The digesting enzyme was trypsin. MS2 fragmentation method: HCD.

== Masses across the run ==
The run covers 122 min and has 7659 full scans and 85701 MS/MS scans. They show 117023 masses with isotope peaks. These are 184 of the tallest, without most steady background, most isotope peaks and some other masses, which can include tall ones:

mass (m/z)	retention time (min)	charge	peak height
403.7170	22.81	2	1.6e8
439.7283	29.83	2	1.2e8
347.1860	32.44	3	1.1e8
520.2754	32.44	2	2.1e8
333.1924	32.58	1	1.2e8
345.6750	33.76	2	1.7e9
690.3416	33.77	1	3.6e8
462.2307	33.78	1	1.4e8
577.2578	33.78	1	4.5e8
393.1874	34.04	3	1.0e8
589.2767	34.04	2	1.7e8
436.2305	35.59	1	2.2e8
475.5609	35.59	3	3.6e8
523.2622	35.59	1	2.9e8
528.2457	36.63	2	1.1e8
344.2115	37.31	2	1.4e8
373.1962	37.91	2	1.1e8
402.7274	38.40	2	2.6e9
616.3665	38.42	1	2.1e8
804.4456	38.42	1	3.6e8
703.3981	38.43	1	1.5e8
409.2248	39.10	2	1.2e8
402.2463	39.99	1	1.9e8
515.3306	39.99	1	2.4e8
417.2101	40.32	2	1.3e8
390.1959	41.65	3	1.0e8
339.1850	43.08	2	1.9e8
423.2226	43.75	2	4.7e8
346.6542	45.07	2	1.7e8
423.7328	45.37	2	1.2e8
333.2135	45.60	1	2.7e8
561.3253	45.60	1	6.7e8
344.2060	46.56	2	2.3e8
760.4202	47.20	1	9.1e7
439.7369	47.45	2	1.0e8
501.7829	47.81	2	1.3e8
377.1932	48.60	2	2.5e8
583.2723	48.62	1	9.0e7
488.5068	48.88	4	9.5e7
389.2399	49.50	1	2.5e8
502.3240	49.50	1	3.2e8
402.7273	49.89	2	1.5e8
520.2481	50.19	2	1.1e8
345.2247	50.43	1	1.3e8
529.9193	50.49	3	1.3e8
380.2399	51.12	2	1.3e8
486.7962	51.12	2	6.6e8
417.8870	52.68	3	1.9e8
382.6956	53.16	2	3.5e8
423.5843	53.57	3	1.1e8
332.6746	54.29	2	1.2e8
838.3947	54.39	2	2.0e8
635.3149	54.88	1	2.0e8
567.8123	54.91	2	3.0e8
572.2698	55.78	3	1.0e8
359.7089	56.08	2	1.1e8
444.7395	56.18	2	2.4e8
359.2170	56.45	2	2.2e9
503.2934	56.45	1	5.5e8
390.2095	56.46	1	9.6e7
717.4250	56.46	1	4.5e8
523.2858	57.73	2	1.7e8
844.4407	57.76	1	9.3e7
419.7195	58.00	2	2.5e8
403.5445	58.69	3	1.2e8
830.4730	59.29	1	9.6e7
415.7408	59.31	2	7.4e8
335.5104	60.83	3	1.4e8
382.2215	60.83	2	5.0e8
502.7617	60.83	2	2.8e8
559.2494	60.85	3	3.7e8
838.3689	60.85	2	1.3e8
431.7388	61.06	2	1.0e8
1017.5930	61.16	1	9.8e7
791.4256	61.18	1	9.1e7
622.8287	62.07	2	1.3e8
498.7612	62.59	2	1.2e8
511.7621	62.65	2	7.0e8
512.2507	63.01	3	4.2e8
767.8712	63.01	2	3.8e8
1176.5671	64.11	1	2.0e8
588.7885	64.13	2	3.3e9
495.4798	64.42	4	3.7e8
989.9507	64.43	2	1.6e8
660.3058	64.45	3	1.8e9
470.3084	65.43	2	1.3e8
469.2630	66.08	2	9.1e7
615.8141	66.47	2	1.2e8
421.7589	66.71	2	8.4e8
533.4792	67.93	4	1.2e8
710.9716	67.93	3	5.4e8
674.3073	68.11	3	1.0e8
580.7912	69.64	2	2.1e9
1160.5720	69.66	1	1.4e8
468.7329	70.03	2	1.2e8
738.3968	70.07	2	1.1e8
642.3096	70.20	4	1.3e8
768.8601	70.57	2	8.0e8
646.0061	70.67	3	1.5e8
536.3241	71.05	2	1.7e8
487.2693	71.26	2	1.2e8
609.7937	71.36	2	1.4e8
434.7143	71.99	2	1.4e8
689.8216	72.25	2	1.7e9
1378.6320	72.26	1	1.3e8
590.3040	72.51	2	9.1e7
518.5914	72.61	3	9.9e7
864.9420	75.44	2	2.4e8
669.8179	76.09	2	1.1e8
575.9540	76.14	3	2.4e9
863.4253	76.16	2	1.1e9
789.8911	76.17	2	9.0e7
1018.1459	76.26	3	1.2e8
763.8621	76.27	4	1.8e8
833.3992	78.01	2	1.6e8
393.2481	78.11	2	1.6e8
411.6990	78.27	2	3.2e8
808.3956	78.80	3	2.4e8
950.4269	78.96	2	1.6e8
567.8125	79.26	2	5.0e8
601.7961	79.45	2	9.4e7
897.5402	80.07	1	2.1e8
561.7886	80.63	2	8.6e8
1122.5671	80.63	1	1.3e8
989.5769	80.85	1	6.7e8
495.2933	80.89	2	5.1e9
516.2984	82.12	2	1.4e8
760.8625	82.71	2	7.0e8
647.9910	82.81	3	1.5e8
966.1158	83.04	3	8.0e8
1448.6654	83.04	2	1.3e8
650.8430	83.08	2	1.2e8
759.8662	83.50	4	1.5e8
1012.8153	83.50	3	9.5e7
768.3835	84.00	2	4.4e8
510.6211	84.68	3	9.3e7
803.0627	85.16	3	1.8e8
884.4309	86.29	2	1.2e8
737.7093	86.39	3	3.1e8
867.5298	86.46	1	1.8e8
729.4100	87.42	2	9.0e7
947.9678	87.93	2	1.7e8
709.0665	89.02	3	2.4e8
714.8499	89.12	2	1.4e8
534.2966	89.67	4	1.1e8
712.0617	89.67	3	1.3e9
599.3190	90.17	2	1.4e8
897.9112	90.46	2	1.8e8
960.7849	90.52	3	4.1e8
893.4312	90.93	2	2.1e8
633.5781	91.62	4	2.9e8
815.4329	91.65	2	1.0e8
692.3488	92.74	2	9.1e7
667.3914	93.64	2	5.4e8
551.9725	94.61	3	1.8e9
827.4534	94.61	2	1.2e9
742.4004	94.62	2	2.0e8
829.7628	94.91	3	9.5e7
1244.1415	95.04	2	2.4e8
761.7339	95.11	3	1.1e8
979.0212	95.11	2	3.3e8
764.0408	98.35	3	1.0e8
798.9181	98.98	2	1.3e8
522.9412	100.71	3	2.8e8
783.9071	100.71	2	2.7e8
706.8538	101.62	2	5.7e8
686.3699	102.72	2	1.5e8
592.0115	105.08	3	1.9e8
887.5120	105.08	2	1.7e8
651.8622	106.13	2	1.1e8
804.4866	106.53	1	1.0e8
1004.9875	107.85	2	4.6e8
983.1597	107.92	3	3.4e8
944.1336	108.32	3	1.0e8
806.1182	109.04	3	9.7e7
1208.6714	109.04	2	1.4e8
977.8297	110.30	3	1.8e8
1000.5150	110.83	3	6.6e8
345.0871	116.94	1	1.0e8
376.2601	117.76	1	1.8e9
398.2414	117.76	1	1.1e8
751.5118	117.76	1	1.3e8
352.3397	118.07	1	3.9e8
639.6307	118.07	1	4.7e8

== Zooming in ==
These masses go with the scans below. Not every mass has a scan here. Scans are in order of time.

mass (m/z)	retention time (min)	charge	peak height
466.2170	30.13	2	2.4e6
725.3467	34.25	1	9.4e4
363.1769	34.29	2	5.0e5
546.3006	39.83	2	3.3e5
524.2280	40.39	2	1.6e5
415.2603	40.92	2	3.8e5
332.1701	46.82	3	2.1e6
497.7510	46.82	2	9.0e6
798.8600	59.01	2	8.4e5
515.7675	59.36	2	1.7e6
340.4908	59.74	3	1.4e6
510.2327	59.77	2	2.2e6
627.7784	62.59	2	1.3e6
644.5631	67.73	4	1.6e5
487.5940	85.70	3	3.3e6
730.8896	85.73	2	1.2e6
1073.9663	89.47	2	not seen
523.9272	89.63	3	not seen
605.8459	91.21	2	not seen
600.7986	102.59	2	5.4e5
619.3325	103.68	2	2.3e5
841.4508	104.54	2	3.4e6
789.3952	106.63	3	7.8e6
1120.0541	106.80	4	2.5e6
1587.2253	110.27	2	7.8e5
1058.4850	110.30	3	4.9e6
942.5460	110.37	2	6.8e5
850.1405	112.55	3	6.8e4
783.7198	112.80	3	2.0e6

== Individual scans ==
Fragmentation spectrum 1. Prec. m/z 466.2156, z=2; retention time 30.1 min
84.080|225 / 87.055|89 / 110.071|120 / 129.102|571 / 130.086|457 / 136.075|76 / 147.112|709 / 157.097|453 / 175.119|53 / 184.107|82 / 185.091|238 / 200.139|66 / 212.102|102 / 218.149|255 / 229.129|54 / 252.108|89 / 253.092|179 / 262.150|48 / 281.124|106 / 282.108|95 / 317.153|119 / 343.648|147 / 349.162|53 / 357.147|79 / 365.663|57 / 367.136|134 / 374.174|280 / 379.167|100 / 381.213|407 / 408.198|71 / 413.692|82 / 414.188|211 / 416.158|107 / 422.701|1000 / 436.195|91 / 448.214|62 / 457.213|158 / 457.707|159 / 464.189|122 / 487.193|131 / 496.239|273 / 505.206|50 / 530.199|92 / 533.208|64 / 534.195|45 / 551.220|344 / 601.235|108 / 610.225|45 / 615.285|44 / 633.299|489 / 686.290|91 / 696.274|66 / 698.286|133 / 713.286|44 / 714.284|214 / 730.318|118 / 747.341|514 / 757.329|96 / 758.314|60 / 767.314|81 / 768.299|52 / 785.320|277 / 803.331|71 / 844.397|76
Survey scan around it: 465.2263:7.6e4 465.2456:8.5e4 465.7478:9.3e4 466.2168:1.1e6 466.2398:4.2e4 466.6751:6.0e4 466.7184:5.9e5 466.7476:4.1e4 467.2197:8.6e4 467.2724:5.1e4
Annotation: {"147.11": "y1+", "218.15": "y2+", "381.21": "y3+", "496.24": "y4+", "633.30": "y5+", "317.15": "y5++", "747.34": "y6+", "374.17": "y6++", "844.40": "y7+", "422.70": "y7++", "185.09": "b2+", "436.20": "b4+", "551.22": "b5+", "714.28": "b6+", "785.32": "b7+", "129.10": "y1-H2O+", "130.09": "y1-NH3+", "200.14": "y2-H2O+", "615.29": "y5-H2O+", "730.32": "y6-NH3+", "365.66": "y6-NH3++", "413.69": "y7-H2O++", "414.19": "y7-NH3++", "281.12": "b3-H2O+", "282.11": "b3-NH3+", "533.21": "b5-H2O+", "534.20": "b5-NH3+", "696.27": "b6-H2O+", "767.31": "b7-H2O+", "768.30": "b7-NH3+", "157.10": "a2+", "408.20": "a4+", "686.29": "a6+", "757.33": "a7+", "457.21": "parent-H2O++", "457.71": "parent-NH3++", "184.11": "int PN-CO", "212.10": "int PN", "252.11": "int NH", "253.09": "int HD", "349.16": "int PNH", "367.14": "int NHD", "416.16": "int HDY", "464.19": "int PNHD", "487.19": "int HDYA", "530.20": "int NHDY", "698.29": "int PNHDYA", "84.08": "K-NH3 immonium", "87.06": "N immonium", "110.07": "H immonium", "136.08": "Y immonium"}
Top candidate: SPNHDYAK, probability 0.99

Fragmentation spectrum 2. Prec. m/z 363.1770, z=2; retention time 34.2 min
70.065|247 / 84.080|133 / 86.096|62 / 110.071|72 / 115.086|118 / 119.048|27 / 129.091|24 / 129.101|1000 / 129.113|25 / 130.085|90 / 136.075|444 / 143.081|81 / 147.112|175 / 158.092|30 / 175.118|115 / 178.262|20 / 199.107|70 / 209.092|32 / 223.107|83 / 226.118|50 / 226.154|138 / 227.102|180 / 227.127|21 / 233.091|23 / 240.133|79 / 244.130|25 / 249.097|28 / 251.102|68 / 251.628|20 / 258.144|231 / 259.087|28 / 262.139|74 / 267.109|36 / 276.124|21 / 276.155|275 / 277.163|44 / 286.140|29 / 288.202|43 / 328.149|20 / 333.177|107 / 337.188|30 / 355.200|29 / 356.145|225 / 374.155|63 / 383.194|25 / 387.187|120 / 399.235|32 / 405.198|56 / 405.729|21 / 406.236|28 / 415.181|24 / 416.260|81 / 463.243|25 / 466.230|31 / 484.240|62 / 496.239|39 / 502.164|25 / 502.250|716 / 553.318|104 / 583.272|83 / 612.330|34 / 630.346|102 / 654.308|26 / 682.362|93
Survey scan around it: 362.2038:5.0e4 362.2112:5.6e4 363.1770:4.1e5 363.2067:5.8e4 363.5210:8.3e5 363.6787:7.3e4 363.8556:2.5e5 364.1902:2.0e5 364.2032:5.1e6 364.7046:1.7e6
Annotation: {"147.11": "y1+", "262.14": "y2+", "333.18": "y3+", "496.24": "y4+", "583.27": "y5+", "654.31": "y6+", "143.08": "b2+", "129.10": "y1-H2O+", "130.09": "y1-NH3+", "244.13": "y2-H2O+", "115.09": "a2+", "84.08": "K-NH3 immonium", "136.08": "Y immonium"}
Top candidate: AASYADK, probability 0.99

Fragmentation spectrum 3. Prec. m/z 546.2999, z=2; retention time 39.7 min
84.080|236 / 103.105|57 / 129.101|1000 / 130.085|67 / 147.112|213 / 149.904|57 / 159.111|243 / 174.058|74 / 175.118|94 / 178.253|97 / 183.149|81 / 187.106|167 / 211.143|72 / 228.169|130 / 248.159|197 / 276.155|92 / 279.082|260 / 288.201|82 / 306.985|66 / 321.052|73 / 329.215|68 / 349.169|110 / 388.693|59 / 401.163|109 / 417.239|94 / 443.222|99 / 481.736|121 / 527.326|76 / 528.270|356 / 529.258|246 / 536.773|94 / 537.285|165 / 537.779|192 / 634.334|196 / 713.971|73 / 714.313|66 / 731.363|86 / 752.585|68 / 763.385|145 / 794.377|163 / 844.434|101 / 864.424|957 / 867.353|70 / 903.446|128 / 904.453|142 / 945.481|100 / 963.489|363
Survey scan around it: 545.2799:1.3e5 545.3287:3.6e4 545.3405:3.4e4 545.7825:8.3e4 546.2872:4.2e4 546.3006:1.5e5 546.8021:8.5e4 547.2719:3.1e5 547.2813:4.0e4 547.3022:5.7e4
Annotation: {"147.11": "y1+", "248.16": "y2+", "634.33": "y6+", "763.39": "y7+", "864.42": "y8+", "963.49": "y9+", "228.17": "b2+", "329.22": "b3+", "844.43": "b8+", "945.48": "b9+", "129.10": "y1-H2O+", "130.09": "y1-NH3+", "211.14": "b2-NH3+", "528.27": "b5-NH3+", "537.29": "parent-H2O++", "537.78": "parent-NH3++", "84.08": "K-NH3 immonium"}
Top candidate: KVTESGEITK, probability 0.99

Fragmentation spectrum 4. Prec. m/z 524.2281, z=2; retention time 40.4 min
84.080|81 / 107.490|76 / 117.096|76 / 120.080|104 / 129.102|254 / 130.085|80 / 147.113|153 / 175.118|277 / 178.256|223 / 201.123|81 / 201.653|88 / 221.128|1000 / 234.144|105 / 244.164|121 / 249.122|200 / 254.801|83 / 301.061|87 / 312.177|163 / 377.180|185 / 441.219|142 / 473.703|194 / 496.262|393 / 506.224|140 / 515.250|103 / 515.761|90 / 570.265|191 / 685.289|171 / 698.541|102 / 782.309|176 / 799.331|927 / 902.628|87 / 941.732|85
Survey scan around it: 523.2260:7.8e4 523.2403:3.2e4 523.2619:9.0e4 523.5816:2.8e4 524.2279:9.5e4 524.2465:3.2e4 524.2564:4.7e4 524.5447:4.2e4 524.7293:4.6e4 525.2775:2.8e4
Annotation: {"175.12": "y1+", "312.18": "y2+", "441.22": "y3+", "570.27": "y4+", "685.29": "y5+", "799.33": "y6+", "473.70": "y7++", "249.12": "b2+", "782.31": "y6-NH3+", "221.13": "a2+", "120.08": "F immonium"}
Top candidate: TFNDEEHR, probability 0.99

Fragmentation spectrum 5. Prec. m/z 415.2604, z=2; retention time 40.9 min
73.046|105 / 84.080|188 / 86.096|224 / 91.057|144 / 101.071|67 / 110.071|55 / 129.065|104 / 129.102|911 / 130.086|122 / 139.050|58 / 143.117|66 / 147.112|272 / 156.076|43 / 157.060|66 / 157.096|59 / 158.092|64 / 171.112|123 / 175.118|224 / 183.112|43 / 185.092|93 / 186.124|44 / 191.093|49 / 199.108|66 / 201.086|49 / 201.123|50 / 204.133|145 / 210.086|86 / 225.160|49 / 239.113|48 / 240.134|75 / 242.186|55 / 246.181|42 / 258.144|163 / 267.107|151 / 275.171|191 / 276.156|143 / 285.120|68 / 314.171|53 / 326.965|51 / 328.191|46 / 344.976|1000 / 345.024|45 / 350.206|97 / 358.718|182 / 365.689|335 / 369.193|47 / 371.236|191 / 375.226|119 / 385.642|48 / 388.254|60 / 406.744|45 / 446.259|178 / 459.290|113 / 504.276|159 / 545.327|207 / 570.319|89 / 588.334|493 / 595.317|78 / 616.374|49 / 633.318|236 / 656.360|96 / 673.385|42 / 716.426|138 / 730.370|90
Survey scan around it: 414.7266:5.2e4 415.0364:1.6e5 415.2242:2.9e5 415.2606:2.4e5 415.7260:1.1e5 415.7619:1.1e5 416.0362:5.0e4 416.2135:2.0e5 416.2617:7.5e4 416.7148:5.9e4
Annotation: {"147.11": "y1+", "204.13": "y2+", "275.17": "y3+", "388.25": "y4+", "459.29": "y5+", "588.33": "y6+", "716.43": "y7+", "358.72": "y7++", "242.19": "b2+", "129.10": "y1-H2O+", "130.09": "y1-NH3+", "186.12": "y2-H2O+", "258.14": "y3-NH3+", "570.32": "y6-H2O+", "350.21": "y7-NH3++", "225.16": "b2-NH3+", "406.74": "parent-NH3++", "314.17": "int EAI", "84.08": "K-NH3 immonium", "86.10": "L/I immonium"}
Top candidate: LKEAIAGK, probability 0.99

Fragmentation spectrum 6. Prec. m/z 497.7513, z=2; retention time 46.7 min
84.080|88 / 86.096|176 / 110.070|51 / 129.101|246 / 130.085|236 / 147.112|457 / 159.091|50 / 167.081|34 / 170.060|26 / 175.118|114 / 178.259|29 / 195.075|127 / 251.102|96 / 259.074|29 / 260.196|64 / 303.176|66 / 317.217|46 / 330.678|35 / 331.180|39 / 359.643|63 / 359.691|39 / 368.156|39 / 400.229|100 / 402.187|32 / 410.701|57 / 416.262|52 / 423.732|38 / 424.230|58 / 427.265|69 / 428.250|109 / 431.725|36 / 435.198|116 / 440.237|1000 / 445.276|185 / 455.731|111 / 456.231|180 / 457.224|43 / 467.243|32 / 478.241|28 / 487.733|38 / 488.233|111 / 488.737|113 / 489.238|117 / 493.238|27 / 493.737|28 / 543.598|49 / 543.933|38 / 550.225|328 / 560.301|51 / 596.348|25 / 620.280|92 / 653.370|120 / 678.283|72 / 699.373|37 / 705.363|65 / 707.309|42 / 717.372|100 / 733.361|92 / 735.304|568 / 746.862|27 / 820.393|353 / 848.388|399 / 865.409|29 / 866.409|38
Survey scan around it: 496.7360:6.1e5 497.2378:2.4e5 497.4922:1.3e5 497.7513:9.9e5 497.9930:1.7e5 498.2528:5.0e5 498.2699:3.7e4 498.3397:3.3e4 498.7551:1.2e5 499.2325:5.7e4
Annotation: {"147.11": "y1+", "260.20": "y2+", "317.22": "y3+", "445.28": "y4+", "560.30": "y5+", "440.24": "y7++", "435.20": "b3+", "550.23": "b4+", "678.28": "b5+", "735.30": "b6+", "368.16": "b6++", "848.39": "b7+", "129.10": "y1-H2O+", "130.09": "y1-NH3+", "427.27": "y4-H2O+", "428.25": "y4-NH3+", "699.37": "y6-NH3+", "431.73": "y7-NH3++", "359.64": "b6-NH3++", "251.10": "a2+", "707.31": "a6+", "820.39": "a7+", "489.24": "parent-NH3++", "84.08": "K-NH3 immonium", "86.10": "L/I immonium"}
Top candidate: DYRDQGIK, probability 0.99

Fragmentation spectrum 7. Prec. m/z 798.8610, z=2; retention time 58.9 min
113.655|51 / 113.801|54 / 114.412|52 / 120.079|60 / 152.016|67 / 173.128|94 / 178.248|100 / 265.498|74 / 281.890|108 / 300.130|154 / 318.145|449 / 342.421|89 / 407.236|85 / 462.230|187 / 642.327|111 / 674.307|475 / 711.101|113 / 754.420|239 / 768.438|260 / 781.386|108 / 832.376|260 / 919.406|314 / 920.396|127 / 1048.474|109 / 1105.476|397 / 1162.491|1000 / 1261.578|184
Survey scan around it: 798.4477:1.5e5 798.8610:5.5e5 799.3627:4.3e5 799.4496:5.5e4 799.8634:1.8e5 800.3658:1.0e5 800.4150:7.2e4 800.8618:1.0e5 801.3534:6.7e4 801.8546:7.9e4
Annotation: {"462.23": "y4+", "674.31": "y6+", "832.38": "y8+", "919.41": "y9+", "1105.48": "y11+", "1162.49": "y12+", "1261.58": "y13+", "318.15": "b3-H2O+", "120.08": "F immonium"}
Top candidate: FSTVGGESGTPDTARD, probability 0.99

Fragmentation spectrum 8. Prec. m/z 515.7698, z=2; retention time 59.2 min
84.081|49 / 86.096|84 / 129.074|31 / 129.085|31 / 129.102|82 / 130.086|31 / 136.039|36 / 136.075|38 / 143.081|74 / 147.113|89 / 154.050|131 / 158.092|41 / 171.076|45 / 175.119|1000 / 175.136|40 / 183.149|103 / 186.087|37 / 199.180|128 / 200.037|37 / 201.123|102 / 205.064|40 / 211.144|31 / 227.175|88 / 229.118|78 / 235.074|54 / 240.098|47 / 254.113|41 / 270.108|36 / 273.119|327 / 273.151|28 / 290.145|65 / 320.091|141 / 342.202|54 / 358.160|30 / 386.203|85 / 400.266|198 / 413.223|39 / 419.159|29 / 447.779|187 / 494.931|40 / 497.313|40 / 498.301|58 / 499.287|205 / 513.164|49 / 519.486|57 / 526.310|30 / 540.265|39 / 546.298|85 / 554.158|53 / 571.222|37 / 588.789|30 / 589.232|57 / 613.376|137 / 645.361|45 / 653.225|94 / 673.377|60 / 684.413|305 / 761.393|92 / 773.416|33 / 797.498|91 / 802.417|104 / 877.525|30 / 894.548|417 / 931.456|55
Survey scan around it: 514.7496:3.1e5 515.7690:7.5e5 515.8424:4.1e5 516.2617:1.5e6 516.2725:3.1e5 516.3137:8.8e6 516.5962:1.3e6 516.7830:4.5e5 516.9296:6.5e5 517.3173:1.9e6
Annotation: {"175.12": "y1+", "413.22": "y3+", "526.31": "y4+", "673.38": "y5+", "802.42": "y6+", "931.46": "y7+", "229.12": "b2+", "358.16": "b3+", "158.09": "y1-NH3+", "201.12": "a2+", "86.10": "L/I immonium"}
Top candidate: VEEFITHR, probability 0.99

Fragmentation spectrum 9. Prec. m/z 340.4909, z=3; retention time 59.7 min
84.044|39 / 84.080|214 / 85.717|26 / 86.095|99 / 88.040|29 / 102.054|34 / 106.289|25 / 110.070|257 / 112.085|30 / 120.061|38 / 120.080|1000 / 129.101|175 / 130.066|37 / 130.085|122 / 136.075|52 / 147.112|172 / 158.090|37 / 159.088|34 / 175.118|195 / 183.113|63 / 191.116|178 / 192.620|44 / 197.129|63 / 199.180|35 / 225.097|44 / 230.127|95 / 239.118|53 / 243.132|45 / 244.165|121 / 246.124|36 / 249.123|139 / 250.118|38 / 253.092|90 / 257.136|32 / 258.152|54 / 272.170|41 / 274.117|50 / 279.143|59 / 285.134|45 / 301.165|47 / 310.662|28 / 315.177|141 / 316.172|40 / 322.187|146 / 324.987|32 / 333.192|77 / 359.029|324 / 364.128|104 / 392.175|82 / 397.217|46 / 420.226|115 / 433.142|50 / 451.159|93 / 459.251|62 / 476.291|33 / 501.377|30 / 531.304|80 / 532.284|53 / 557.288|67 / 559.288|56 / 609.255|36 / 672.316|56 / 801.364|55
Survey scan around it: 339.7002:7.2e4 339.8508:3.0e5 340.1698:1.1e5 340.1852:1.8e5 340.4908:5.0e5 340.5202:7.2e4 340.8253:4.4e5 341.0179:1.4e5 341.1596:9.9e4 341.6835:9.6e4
Annotation: {"147.11": "y1+", "333.19": "y2+", "420.23": "y3+", "557.29": "y4+", "279.14": "y4++", "672.32": "y5+", "801.36": "y6+", "129.10": "y1-H2O+", "130.09": "y1-NH3+", "316.17": "y2-NH3+", "392.18": "y6-H2O++", "191.12": "a2+", "84.04": "E-H2O immonium", "88.04": "D immonium", "110.07": "H immonium", "120.08": "F immonium"}
Top candidate: AFEDHSWK, probability 0.99

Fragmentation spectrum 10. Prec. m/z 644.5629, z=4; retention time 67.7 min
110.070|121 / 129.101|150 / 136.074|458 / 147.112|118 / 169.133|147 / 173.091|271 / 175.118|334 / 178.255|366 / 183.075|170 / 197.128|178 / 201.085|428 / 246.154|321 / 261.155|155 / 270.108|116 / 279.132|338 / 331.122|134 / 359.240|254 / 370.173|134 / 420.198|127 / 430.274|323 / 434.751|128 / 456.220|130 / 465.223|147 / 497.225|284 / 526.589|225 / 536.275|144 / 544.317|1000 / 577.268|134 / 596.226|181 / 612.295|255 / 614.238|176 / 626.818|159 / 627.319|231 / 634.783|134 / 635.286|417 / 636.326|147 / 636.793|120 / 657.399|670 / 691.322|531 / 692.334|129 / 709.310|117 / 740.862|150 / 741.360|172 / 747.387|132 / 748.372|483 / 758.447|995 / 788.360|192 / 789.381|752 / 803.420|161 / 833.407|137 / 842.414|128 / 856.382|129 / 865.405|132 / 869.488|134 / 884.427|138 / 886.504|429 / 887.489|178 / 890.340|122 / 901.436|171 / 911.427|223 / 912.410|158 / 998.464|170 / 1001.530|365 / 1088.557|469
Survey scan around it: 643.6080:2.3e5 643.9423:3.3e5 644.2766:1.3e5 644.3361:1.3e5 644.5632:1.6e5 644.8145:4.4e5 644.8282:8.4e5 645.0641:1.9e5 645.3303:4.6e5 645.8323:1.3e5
Annotation: {"175.12": "y1+", "842.41": "y7+", "577.27": "y9++", "634.78": "y10++", "691.32": "y11++", "740.86": "y12++", "789.38": "y13++", "526.59": "y13+++", "420.20": "b4+", "748.37": "b8+", "911.43": "b9+", "456.22": "b9++", "998.46": "b10+", "612.30": "b17+++", "110.07": "H immonium", "136.07": "Y immonium", "741.36": "y12++ M+1"}
Top candidate: HPGQISAGYSPVLDC[+71.0371]HTAHIAC[+71.0371]R, probability 0.90

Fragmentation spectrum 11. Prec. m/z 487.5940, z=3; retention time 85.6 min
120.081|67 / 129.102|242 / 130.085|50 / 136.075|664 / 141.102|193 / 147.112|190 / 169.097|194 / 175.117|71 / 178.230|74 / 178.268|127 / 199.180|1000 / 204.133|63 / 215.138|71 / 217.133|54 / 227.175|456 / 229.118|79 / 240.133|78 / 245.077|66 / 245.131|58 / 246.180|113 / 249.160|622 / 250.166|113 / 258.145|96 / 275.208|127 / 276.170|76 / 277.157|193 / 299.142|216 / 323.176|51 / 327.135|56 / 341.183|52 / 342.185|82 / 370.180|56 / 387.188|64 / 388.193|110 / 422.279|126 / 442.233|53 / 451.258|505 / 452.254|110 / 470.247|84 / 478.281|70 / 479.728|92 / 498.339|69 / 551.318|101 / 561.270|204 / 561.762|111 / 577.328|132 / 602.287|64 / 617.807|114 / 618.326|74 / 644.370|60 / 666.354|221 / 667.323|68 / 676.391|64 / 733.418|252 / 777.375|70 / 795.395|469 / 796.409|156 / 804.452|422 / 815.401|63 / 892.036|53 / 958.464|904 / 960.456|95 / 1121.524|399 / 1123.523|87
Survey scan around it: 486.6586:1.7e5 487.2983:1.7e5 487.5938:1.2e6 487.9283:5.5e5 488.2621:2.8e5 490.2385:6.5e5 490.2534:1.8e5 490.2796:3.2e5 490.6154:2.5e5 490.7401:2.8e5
Annotation: {"147.11": "y1+", "275.21": "y2+", "422.28": "y3+", "551.32": "y4+", "276.17": "y4++", "666.35": "y5+", "795.40": "y6+", "958.46": "y7+", "479.73": "y7++", "1121.52": "y8+", "561.27": "y8++", "617.81": "y9++", "227.18": "b2+", "129.10": "y1-H2O+", "130.09": "y1-NH3+", "777.38": "y6-H2O+", "199.18": "a2+", "245.08": "int ED", "249.16": "int LY-CO", "277.16": "int LY", "299.14": "int YY-CO", "327.14": "int YY", "120.08": "F immonium", "136.08": "Y immonium"}
Top candidate: LLLYYEDEFKK, probability 0.99

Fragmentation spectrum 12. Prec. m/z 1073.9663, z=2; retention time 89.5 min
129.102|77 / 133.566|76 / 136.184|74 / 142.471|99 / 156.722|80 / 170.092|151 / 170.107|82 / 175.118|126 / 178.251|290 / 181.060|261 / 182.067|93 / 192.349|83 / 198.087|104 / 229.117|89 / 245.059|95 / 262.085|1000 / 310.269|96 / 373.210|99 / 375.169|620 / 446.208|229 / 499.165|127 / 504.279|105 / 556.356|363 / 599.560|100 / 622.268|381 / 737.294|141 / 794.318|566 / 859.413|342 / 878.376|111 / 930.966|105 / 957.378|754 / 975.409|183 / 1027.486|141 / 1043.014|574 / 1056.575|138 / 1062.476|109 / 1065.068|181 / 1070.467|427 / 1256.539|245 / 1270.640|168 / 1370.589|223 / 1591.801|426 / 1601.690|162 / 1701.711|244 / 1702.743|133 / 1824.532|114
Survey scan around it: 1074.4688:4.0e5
Annotation: {"622.27": "y6+", "737.29": "y7+", "794.32": "y8+", "957.38": "y9+", "1070.47": "y10+", "1256.54": "y11+", "1370.59": "y12+", "1701.71": "y15+", "262.09": "b2+", "375.17": "b3+", "446.21": "b4+", "129.10": "y1-H2O+", "878.38": "y16-NH3++", "198.09": "b2-CH4SO+", "245.06": "b2-NH3+"}
Top candidate: NM[+15.9949]LATTENWLYGDGDDSTK, probability 0.99

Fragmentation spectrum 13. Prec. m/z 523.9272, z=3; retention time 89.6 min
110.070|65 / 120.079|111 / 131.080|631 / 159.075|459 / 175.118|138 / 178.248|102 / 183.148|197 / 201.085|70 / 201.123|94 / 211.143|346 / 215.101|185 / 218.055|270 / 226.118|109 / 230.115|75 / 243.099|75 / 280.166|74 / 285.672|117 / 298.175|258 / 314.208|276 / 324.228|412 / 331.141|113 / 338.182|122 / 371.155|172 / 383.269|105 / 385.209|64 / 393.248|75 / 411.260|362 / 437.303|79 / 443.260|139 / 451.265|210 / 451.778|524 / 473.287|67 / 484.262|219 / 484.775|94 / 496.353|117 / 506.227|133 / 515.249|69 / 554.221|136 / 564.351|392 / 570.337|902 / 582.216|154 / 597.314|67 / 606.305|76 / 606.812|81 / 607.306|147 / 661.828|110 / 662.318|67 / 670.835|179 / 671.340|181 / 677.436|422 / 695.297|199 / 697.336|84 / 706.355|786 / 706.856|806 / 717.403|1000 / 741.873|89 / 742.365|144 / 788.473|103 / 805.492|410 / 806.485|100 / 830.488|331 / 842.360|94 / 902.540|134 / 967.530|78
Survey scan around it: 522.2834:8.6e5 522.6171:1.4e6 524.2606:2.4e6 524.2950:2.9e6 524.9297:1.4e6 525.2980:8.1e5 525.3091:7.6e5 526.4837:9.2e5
Annotation: {"175.12": "y1+", "473.29": "y4+", "570.34": "y5+", "285.67": "y5++", "717.40": "y6+", "830.49": "y7+", "967.53": "y8+", "606.31": "y10++", "670.84": "y11++", "706.36": "y12++", "741.87": "y13++", "159.08": "b2+", "230.12": "b3+", "597.31": "y10-H2O++", "661.83": "y11-H2O++", "662.32": "y11-NH3++", "697.34": "y12-H2O++", "131.08": "a2+", "110.07": "H immonium", "120.08": "F immonium", "606.81": "y10++ M+1", "671.34": "y11++ M+1", "706.86": "y12++ M+1"}
Top candidate: SAAEEDHIFPANLR, probability 0.99

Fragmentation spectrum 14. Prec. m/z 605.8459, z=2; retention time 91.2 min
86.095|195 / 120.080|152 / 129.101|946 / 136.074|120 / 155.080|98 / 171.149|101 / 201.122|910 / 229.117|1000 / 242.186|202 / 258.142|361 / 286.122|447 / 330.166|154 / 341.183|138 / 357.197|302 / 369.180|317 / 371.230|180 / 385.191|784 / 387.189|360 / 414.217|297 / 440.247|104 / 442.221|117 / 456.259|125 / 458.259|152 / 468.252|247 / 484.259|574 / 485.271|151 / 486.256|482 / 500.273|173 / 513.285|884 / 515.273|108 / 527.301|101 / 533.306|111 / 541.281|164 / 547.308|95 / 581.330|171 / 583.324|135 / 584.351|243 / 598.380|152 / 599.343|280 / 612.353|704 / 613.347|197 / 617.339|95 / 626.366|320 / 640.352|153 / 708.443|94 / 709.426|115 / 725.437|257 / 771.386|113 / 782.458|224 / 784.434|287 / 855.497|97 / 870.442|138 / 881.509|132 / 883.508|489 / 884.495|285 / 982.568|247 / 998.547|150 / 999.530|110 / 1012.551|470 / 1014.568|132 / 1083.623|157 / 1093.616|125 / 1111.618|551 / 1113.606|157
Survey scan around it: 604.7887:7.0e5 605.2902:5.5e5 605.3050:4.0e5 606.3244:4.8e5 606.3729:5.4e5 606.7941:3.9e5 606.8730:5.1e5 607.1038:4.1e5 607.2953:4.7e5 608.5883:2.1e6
Annotation: {"881.51": "y7+", "982.57": "y8+", "229.12": "b2+", "330.17": "b3+", "387.19": "b4+", "500.27": "b5+", "613.35": "b6+", "369.18": "b4-H2O+", "201.12": "a2+", "258.14": "int VTG", "371.23": "int VTGL", "86.10": "L/I immonium", "120.08": "F immonium", "136.07": "Y immonium"}
Top candidate: [+42.0106]-SVTGLIFYLR, probability 0.85

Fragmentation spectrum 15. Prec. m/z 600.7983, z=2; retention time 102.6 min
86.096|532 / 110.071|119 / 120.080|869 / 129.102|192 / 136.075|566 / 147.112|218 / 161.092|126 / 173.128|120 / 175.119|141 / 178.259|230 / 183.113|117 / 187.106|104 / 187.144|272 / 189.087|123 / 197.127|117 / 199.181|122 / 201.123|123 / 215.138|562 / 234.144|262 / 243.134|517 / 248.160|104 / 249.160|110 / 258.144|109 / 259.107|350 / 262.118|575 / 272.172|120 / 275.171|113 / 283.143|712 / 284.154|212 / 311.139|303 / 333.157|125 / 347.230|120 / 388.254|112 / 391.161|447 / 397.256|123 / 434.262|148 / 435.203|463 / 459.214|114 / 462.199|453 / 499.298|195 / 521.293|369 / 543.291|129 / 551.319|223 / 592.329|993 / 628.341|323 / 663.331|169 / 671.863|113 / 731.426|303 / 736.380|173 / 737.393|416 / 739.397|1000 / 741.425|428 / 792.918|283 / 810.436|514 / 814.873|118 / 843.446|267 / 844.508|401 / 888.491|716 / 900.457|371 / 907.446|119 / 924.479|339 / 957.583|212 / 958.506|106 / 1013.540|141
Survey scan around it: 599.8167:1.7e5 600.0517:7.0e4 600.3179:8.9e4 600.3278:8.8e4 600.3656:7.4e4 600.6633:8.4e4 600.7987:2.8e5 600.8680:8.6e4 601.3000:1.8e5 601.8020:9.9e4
Annotation: {"147.11": "y1+", "234.14": "y2+", "347.23": "y3+", "434.26": "y4+", "521.29": "y5+", "592.33": "y6+", "739.40": "y7+", "810.44": "y8+", "924.48": "y9+", "391.16": "b3+", "462.20": "b4+", "129.10": "y1-H2O+", "907.45": "y9-NH3+", "259.11": "b2-H2O+", "333.16": "int FNA", "86.10": "L/I immonium", "120.08": "F immonium"}
Top candidate: [+42.0106]-SFNAFASSLSK, probability 0.99

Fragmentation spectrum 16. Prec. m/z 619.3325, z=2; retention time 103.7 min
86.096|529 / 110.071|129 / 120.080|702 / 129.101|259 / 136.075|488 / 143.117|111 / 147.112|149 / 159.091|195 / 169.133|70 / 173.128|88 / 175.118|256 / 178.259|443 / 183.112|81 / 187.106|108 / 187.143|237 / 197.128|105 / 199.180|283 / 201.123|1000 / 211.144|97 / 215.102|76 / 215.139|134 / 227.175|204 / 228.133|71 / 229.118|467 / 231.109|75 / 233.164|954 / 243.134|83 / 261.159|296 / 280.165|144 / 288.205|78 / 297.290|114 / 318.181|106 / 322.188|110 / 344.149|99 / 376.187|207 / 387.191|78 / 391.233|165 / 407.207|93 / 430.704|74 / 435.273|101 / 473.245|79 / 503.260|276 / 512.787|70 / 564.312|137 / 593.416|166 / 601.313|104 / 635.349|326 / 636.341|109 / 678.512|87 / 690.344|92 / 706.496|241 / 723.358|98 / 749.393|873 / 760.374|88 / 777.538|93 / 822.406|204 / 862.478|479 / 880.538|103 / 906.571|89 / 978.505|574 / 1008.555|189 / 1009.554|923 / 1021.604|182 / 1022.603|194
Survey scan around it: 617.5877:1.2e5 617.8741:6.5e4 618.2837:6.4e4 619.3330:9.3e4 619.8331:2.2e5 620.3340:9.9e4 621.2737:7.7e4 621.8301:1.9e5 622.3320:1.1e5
Annotation: {"175.12": "y1+", "288.21": "y2+", "435.27": "y3+", "564.31": "y4+", "635.35": "y5+", "318.18": "y5++", "749.39": "y6+", "862.48": "y7+", "1009.55": "y8+", "229.12": "b2+", "376.19": "b3+", "201.12": "a2+", "228.13": "int LN", "233.16": "int IF-CO", "261.16": "int IF", "86.10": "L/I immonium", "120.08": "F immonium"}
Top candidate: DIFLNAEFIR, probability 0.99

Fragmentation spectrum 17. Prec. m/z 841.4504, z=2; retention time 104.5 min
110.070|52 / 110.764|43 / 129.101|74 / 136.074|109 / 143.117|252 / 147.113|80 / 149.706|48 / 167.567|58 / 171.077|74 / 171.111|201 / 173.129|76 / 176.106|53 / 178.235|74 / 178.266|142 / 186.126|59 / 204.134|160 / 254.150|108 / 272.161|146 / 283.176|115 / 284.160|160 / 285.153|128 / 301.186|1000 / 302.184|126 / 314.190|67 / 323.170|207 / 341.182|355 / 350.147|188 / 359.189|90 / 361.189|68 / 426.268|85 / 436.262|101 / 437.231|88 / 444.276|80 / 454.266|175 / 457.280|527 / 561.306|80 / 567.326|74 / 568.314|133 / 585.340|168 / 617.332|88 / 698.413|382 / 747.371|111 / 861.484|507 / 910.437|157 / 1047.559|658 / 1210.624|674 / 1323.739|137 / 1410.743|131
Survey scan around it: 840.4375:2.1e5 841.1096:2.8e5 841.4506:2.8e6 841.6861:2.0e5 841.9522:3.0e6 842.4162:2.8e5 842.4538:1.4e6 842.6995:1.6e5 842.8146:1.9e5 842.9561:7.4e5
Annotation: {"147.11": "y1+", "204.13": "y2+", "301.19": "y3+", "457.28": "y4+", "585.34": "y5+", "698.41": "y6+", "861.48": "y7+", "1047.56": "y8+", "1210.62": "y9+", "1323.74": "y10+", "1410.74": "y11+", "171.11": "b2+", "272.16": "b3+", "359.19": "b4+", "129.10": "y1-H2O+", "283.18": "y3-H2O+", "284.16": "y3-NH3+", "568.31": "y5-NH3+", "254.15": "b3-H2O+", "341.18": "b4-H2O+", "454.27": "b5-H2O+", "617.33": "b6-H2O+", "143.12": "a2+", "350.15": "int YW", "561.31": "int YLQR", "136.07": "Y immonium"}
Top candidate: GITSLYWYLQRPGK, probability 0.90

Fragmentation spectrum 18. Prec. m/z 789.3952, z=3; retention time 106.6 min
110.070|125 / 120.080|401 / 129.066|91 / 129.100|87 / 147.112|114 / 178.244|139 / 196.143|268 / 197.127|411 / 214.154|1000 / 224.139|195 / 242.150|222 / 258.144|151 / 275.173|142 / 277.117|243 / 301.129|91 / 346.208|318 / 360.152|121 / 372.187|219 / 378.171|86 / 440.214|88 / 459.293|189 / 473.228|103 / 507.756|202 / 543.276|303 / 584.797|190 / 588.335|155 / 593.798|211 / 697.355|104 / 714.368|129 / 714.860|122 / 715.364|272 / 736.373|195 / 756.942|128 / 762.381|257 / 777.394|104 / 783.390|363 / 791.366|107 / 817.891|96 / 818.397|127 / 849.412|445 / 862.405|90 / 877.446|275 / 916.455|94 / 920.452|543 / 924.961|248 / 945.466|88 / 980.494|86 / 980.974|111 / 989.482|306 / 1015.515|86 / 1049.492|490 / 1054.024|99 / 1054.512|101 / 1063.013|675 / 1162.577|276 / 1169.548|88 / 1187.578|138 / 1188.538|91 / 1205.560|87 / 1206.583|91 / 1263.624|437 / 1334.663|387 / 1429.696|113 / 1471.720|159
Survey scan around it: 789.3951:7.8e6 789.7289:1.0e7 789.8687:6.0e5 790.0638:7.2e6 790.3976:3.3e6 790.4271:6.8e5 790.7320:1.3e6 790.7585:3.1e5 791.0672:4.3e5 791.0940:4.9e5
Annotation: {"147.11": "y1+", "275.17": "y2+", "346.21": "y3+", "459.29": "y4+", "588.34": "y5+", "762.38": "y6+", "849.41": "y7+", "920.45": "y8+", "1049.49": "y9+", "1162.58": "y10+", "1263.62": "y11+", "1334.66": "y12+", "1471.72": "y13+", "817.89": "y14++", "924.96": "y16++", "989.48": "y17++", "1063.01": "y18++", "242.15": "b2+", "258.14": "y2-NH3+", "916.46": "y16-NH3++", "980.97": "y17-NH3++", "1054.51": "y18-NH3++", "224.14": "b2-H2O+", "715.36": "b6-NH3+", "877.45": "b7-H2O+", "507.76": "b8-H2O++", "543.28": "b9-H2O++", "1187.58": "b10-NH3+", "593.80": "b10-H2O++", "1429.70": "b12-NH3+", "714.86": "b12-H2O++", "214.15": "a2+", "783.39": "parent-H2O+++", "277.12": "int FE", "301.13": "int YH", "110.07": "H immonium", "120.08": "F immonium", "818.40": "y14++ M+1"}
Top candidate: QIFETIYHATLEASC[+71.0371]ELAQK, probability 0.90

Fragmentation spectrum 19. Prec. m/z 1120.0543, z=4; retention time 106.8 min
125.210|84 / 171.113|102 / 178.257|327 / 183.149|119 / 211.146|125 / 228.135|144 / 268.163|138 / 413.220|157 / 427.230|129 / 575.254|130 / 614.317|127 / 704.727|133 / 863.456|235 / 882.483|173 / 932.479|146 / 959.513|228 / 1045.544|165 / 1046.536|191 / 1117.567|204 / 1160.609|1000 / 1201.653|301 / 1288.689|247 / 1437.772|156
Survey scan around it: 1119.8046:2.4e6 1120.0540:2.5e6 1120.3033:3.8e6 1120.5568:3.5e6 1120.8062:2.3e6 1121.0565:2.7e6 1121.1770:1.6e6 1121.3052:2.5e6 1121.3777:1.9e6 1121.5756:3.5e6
Annotation: no ion series assigned
Top candidate: unassigned

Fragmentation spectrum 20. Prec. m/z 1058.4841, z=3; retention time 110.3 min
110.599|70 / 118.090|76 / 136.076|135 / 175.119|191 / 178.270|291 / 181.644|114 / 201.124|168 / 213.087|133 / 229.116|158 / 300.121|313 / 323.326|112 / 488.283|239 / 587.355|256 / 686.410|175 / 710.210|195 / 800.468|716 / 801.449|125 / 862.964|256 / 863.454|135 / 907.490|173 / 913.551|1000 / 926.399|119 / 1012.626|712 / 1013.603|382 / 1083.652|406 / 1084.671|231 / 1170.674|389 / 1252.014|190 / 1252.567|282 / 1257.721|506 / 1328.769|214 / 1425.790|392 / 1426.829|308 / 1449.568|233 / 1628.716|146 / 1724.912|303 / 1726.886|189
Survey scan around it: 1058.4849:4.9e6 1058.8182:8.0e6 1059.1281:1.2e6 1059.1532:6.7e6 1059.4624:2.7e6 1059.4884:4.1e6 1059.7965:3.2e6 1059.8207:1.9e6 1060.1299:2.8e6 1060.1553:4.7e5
Annotation: {"175.12": "y1+", "488.28": "y4+", "587.36": "y5+", "686.41": "y6+", "800.47": "y7+", "913.55": "y8+", "1012.63": "y9+", "1083.65": "y10+", "1170.67": "y11+", "1257.72": "y12+", "1328.77": "y13+", "1425.79": "y14+", "1724.91": "y17+", "862.96": "y17++", "710.21": "b6+", "213.09": "int PD", "300.12": "int PDS", "136.08": "Y immonium"}
Top candidate: SC[+71.0371]DM[+15.9949]GESFLDNYPDSPASSAVLNVVEALR, probability 0.90

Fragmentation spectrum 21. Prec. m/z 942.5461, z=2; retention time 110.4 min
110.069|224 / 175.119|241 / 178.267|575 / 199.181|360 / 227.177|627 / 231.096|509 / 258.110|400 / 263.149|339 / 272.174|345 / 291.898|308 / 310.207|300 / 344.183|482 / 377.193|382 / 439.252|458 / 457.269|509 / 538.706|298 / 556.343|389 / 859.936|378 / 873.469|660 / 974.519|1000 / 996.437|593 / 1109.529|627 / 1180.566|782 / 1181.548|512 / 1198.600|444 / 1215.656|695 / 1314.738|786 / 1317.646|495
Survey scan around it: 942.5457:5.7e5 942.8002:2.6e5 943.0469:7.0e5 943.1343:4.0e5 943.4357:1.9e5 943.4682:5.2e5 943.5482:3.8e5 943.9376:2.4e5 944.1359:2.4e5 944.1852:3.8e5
Annotation: {"873.47": "y7+", "974.52": "y8+", "1215.66": "y10+", "1314.74": "y11+", "227.18": "b2+", "457.27": "b4+", "310.21": "b3-H2O+", "439.25": "b4-H2O+", "199.18": "a2+"}
Top candidate: LLTEIVQITGWEQLLK, probability 0.90

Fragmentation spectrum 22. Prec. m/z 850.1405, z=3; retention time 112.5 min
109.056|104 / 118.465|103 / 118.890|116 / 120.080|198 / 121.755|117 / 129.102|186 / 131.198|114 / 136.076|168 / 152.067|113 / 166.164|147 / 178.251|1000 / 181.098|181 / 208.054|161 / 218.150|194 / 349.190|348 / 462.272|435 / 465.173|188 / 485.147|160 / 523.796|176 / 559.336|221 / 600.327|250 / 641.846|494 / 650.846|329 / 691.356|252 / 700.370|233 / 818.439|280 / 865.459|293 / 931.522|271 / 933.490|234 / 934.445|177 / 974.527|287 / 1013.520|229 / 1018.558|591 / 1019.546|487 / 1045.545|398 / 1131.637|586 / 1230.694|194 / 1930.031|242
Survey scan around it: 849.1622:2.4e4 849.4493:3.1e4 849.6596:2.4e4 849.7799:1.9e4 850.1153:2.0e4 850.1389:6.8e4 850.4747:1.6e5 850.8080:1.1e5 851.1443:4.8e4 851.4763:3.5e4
Annotation: {"218.15": "y2+", "349.19": "y3+", "462.27": "y4+", "818.44": "y7+", "931.52": "y8+", "1018.56": "y9+", "1131.64": "y10+", "1230.69": "y11+", "974.53": "b9+", "129.10": "y1-H2O+", "600.33": "b12-H2O++", "650.85": "b13-H2O++", "120.08": "F immonium"}
Top candidate: KFAINVATEAATTVLSIDQIIMAK, probability 0.90

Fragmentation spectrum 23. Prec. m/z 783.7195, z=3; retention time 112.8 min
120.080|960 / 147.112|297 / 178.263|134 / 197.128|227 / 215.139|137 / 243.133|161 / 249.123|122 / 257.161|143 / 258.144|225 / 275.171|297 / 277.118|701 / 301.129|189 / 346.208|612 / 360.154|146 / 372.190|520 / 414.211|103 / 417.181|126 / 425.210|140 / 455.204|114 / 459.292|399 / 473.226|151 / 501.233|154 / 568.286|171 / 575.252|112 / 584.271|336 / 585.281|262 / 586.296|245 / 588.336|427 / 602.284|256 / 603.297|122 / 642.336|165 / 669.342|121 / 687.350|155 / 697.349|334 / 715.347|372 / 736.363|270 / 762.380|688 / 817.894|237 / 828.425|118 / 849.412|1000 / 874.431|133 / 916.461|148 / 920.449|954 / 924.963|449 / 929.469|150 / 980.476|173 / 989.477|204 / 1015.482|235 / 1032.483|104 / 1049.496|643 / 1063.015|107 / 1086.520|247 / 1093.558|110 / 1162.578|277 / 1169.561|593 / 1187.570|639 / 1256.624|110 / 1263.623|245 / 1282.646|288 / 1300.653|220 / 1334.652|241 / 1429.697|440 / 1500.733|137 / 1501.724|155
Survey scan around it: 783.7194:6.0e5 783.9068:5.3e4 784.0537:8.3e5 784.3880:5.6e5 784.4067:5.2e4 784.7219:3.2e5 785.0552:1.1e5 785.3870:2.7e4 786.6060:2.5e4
Relative to scan 18, this peptide measures about 17.03 Da lighter. The peaks in common include scan 18's y9+, y10+, y11+, y12+, y14++, y16++, y17++ and y18++.
Annotation: {"147.11": "y1+", "275.17": "y2+", "346.21": "y3+", "459.29": "y4+", "588.34": "y5+", "762.38": "y6+", "849.41": "y7+", "425.21": "y7++", "920.45": "y8+", "1049.50": "y9+", "1162.58": "y10+", "1263.62": "y11+", "1334.65": "y12+", "736.36": "y13++", "817.89": "y14++", "874.43": "y15++", "924.96": "y16++", "989.48": "y17++", "1063.02": "y18++", "372.19": "b3+", "501.23": "b4+", "602.28": "b5+", "1015.48": "b8+", "1086.52": "b9+", "1187.57": "b10+", "1300.65": "b11+", "1429.70": "b12+", "715.35": "b12++", "1500.73": "b13+", "257.16": "y2-H2O+", "258.14": "y2-NH3+", "980.48": "y17-H2O++", "584.27": "b5-H2O+", "697.35": "b6-H2O+", "1169.56": "b10-H2O+", "585.28": "b10-H2O++", "1282.65": "b11-H2O+", "197.13": "a2+", "215.14": "int TI", "243.13": "int LE", "249.12": "int FE-CO", "277.12": "int FE", "301.13": "int YH", "414.21": "int IYH", "417.18": "int C[+71.0371]EL", "120.08": "F immonium", "1501.72": "b13+ M+1"}
Top candidate: [-17.0265]-QIFETIYHATLEASC[+71.0371]ELAQK, probability 0.90

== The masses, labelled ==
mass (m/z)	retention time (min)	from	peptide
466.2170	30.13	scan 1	SPNHDYAK
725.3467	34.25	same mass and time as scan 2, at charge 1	AASYADK
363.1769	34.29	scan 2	AASYADK
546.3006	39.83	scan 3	KVTESGEITK
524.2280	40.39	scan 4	TFNDEEHR
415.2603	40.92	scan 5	LKEAIAGK
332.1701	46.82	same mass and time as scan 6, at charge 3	DYRDQGIK
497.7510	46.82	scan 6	DYRDQGIK
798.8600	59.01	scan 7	FSTVGGESGTPDTARD
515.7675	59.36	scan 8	VEEFITHR
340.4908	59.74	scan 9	AFEDHSWK
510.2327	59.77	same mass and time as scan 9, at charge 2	AFEDHSWK
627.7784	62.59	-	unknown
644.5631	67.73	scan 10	HPGQISAGYSPVLDC[+71.0371]HTAHIAC[+71.0371]R
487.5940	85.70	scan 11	LLLYYEDEFKK
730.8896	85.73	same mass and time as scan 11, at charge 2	LLLYYEDEFKK
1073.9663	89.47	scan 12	NM[+15.9949]LATTENWLYGDGDDSTK
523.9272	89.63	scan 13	SAAEEDHIFPANLR
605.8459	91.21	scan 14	[+42.0106]-SVTGLIFYLR
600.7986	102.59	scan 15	[+42.0106]-SFNAFASSLSK
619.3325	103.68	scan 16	DIFLNAEFIR
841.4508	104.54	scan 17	GITSLYWYLQRPGK
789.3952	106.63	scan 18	QIFETIYHATLEASC[+71.0371]ELAQK
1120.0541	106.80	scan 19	unknown
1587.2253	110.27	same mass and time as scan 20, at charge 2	SC[+71.0371]DM[+15.9949]GESFLDNYPDSPASSAVLNVVEALR
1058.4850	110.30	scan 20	SC[+71.0371]DM[+15.9949]GESFLDNYPDSPASSAVLNVVEALR
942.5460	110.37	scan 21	LLTEIVQITGWEQLLK
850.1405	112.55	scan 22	KFAINVATEAATTVLSIDQIIMAK
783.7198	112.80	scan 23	[-17.0265]-QIFETIYHATLEASC[+71.0371]ELAQK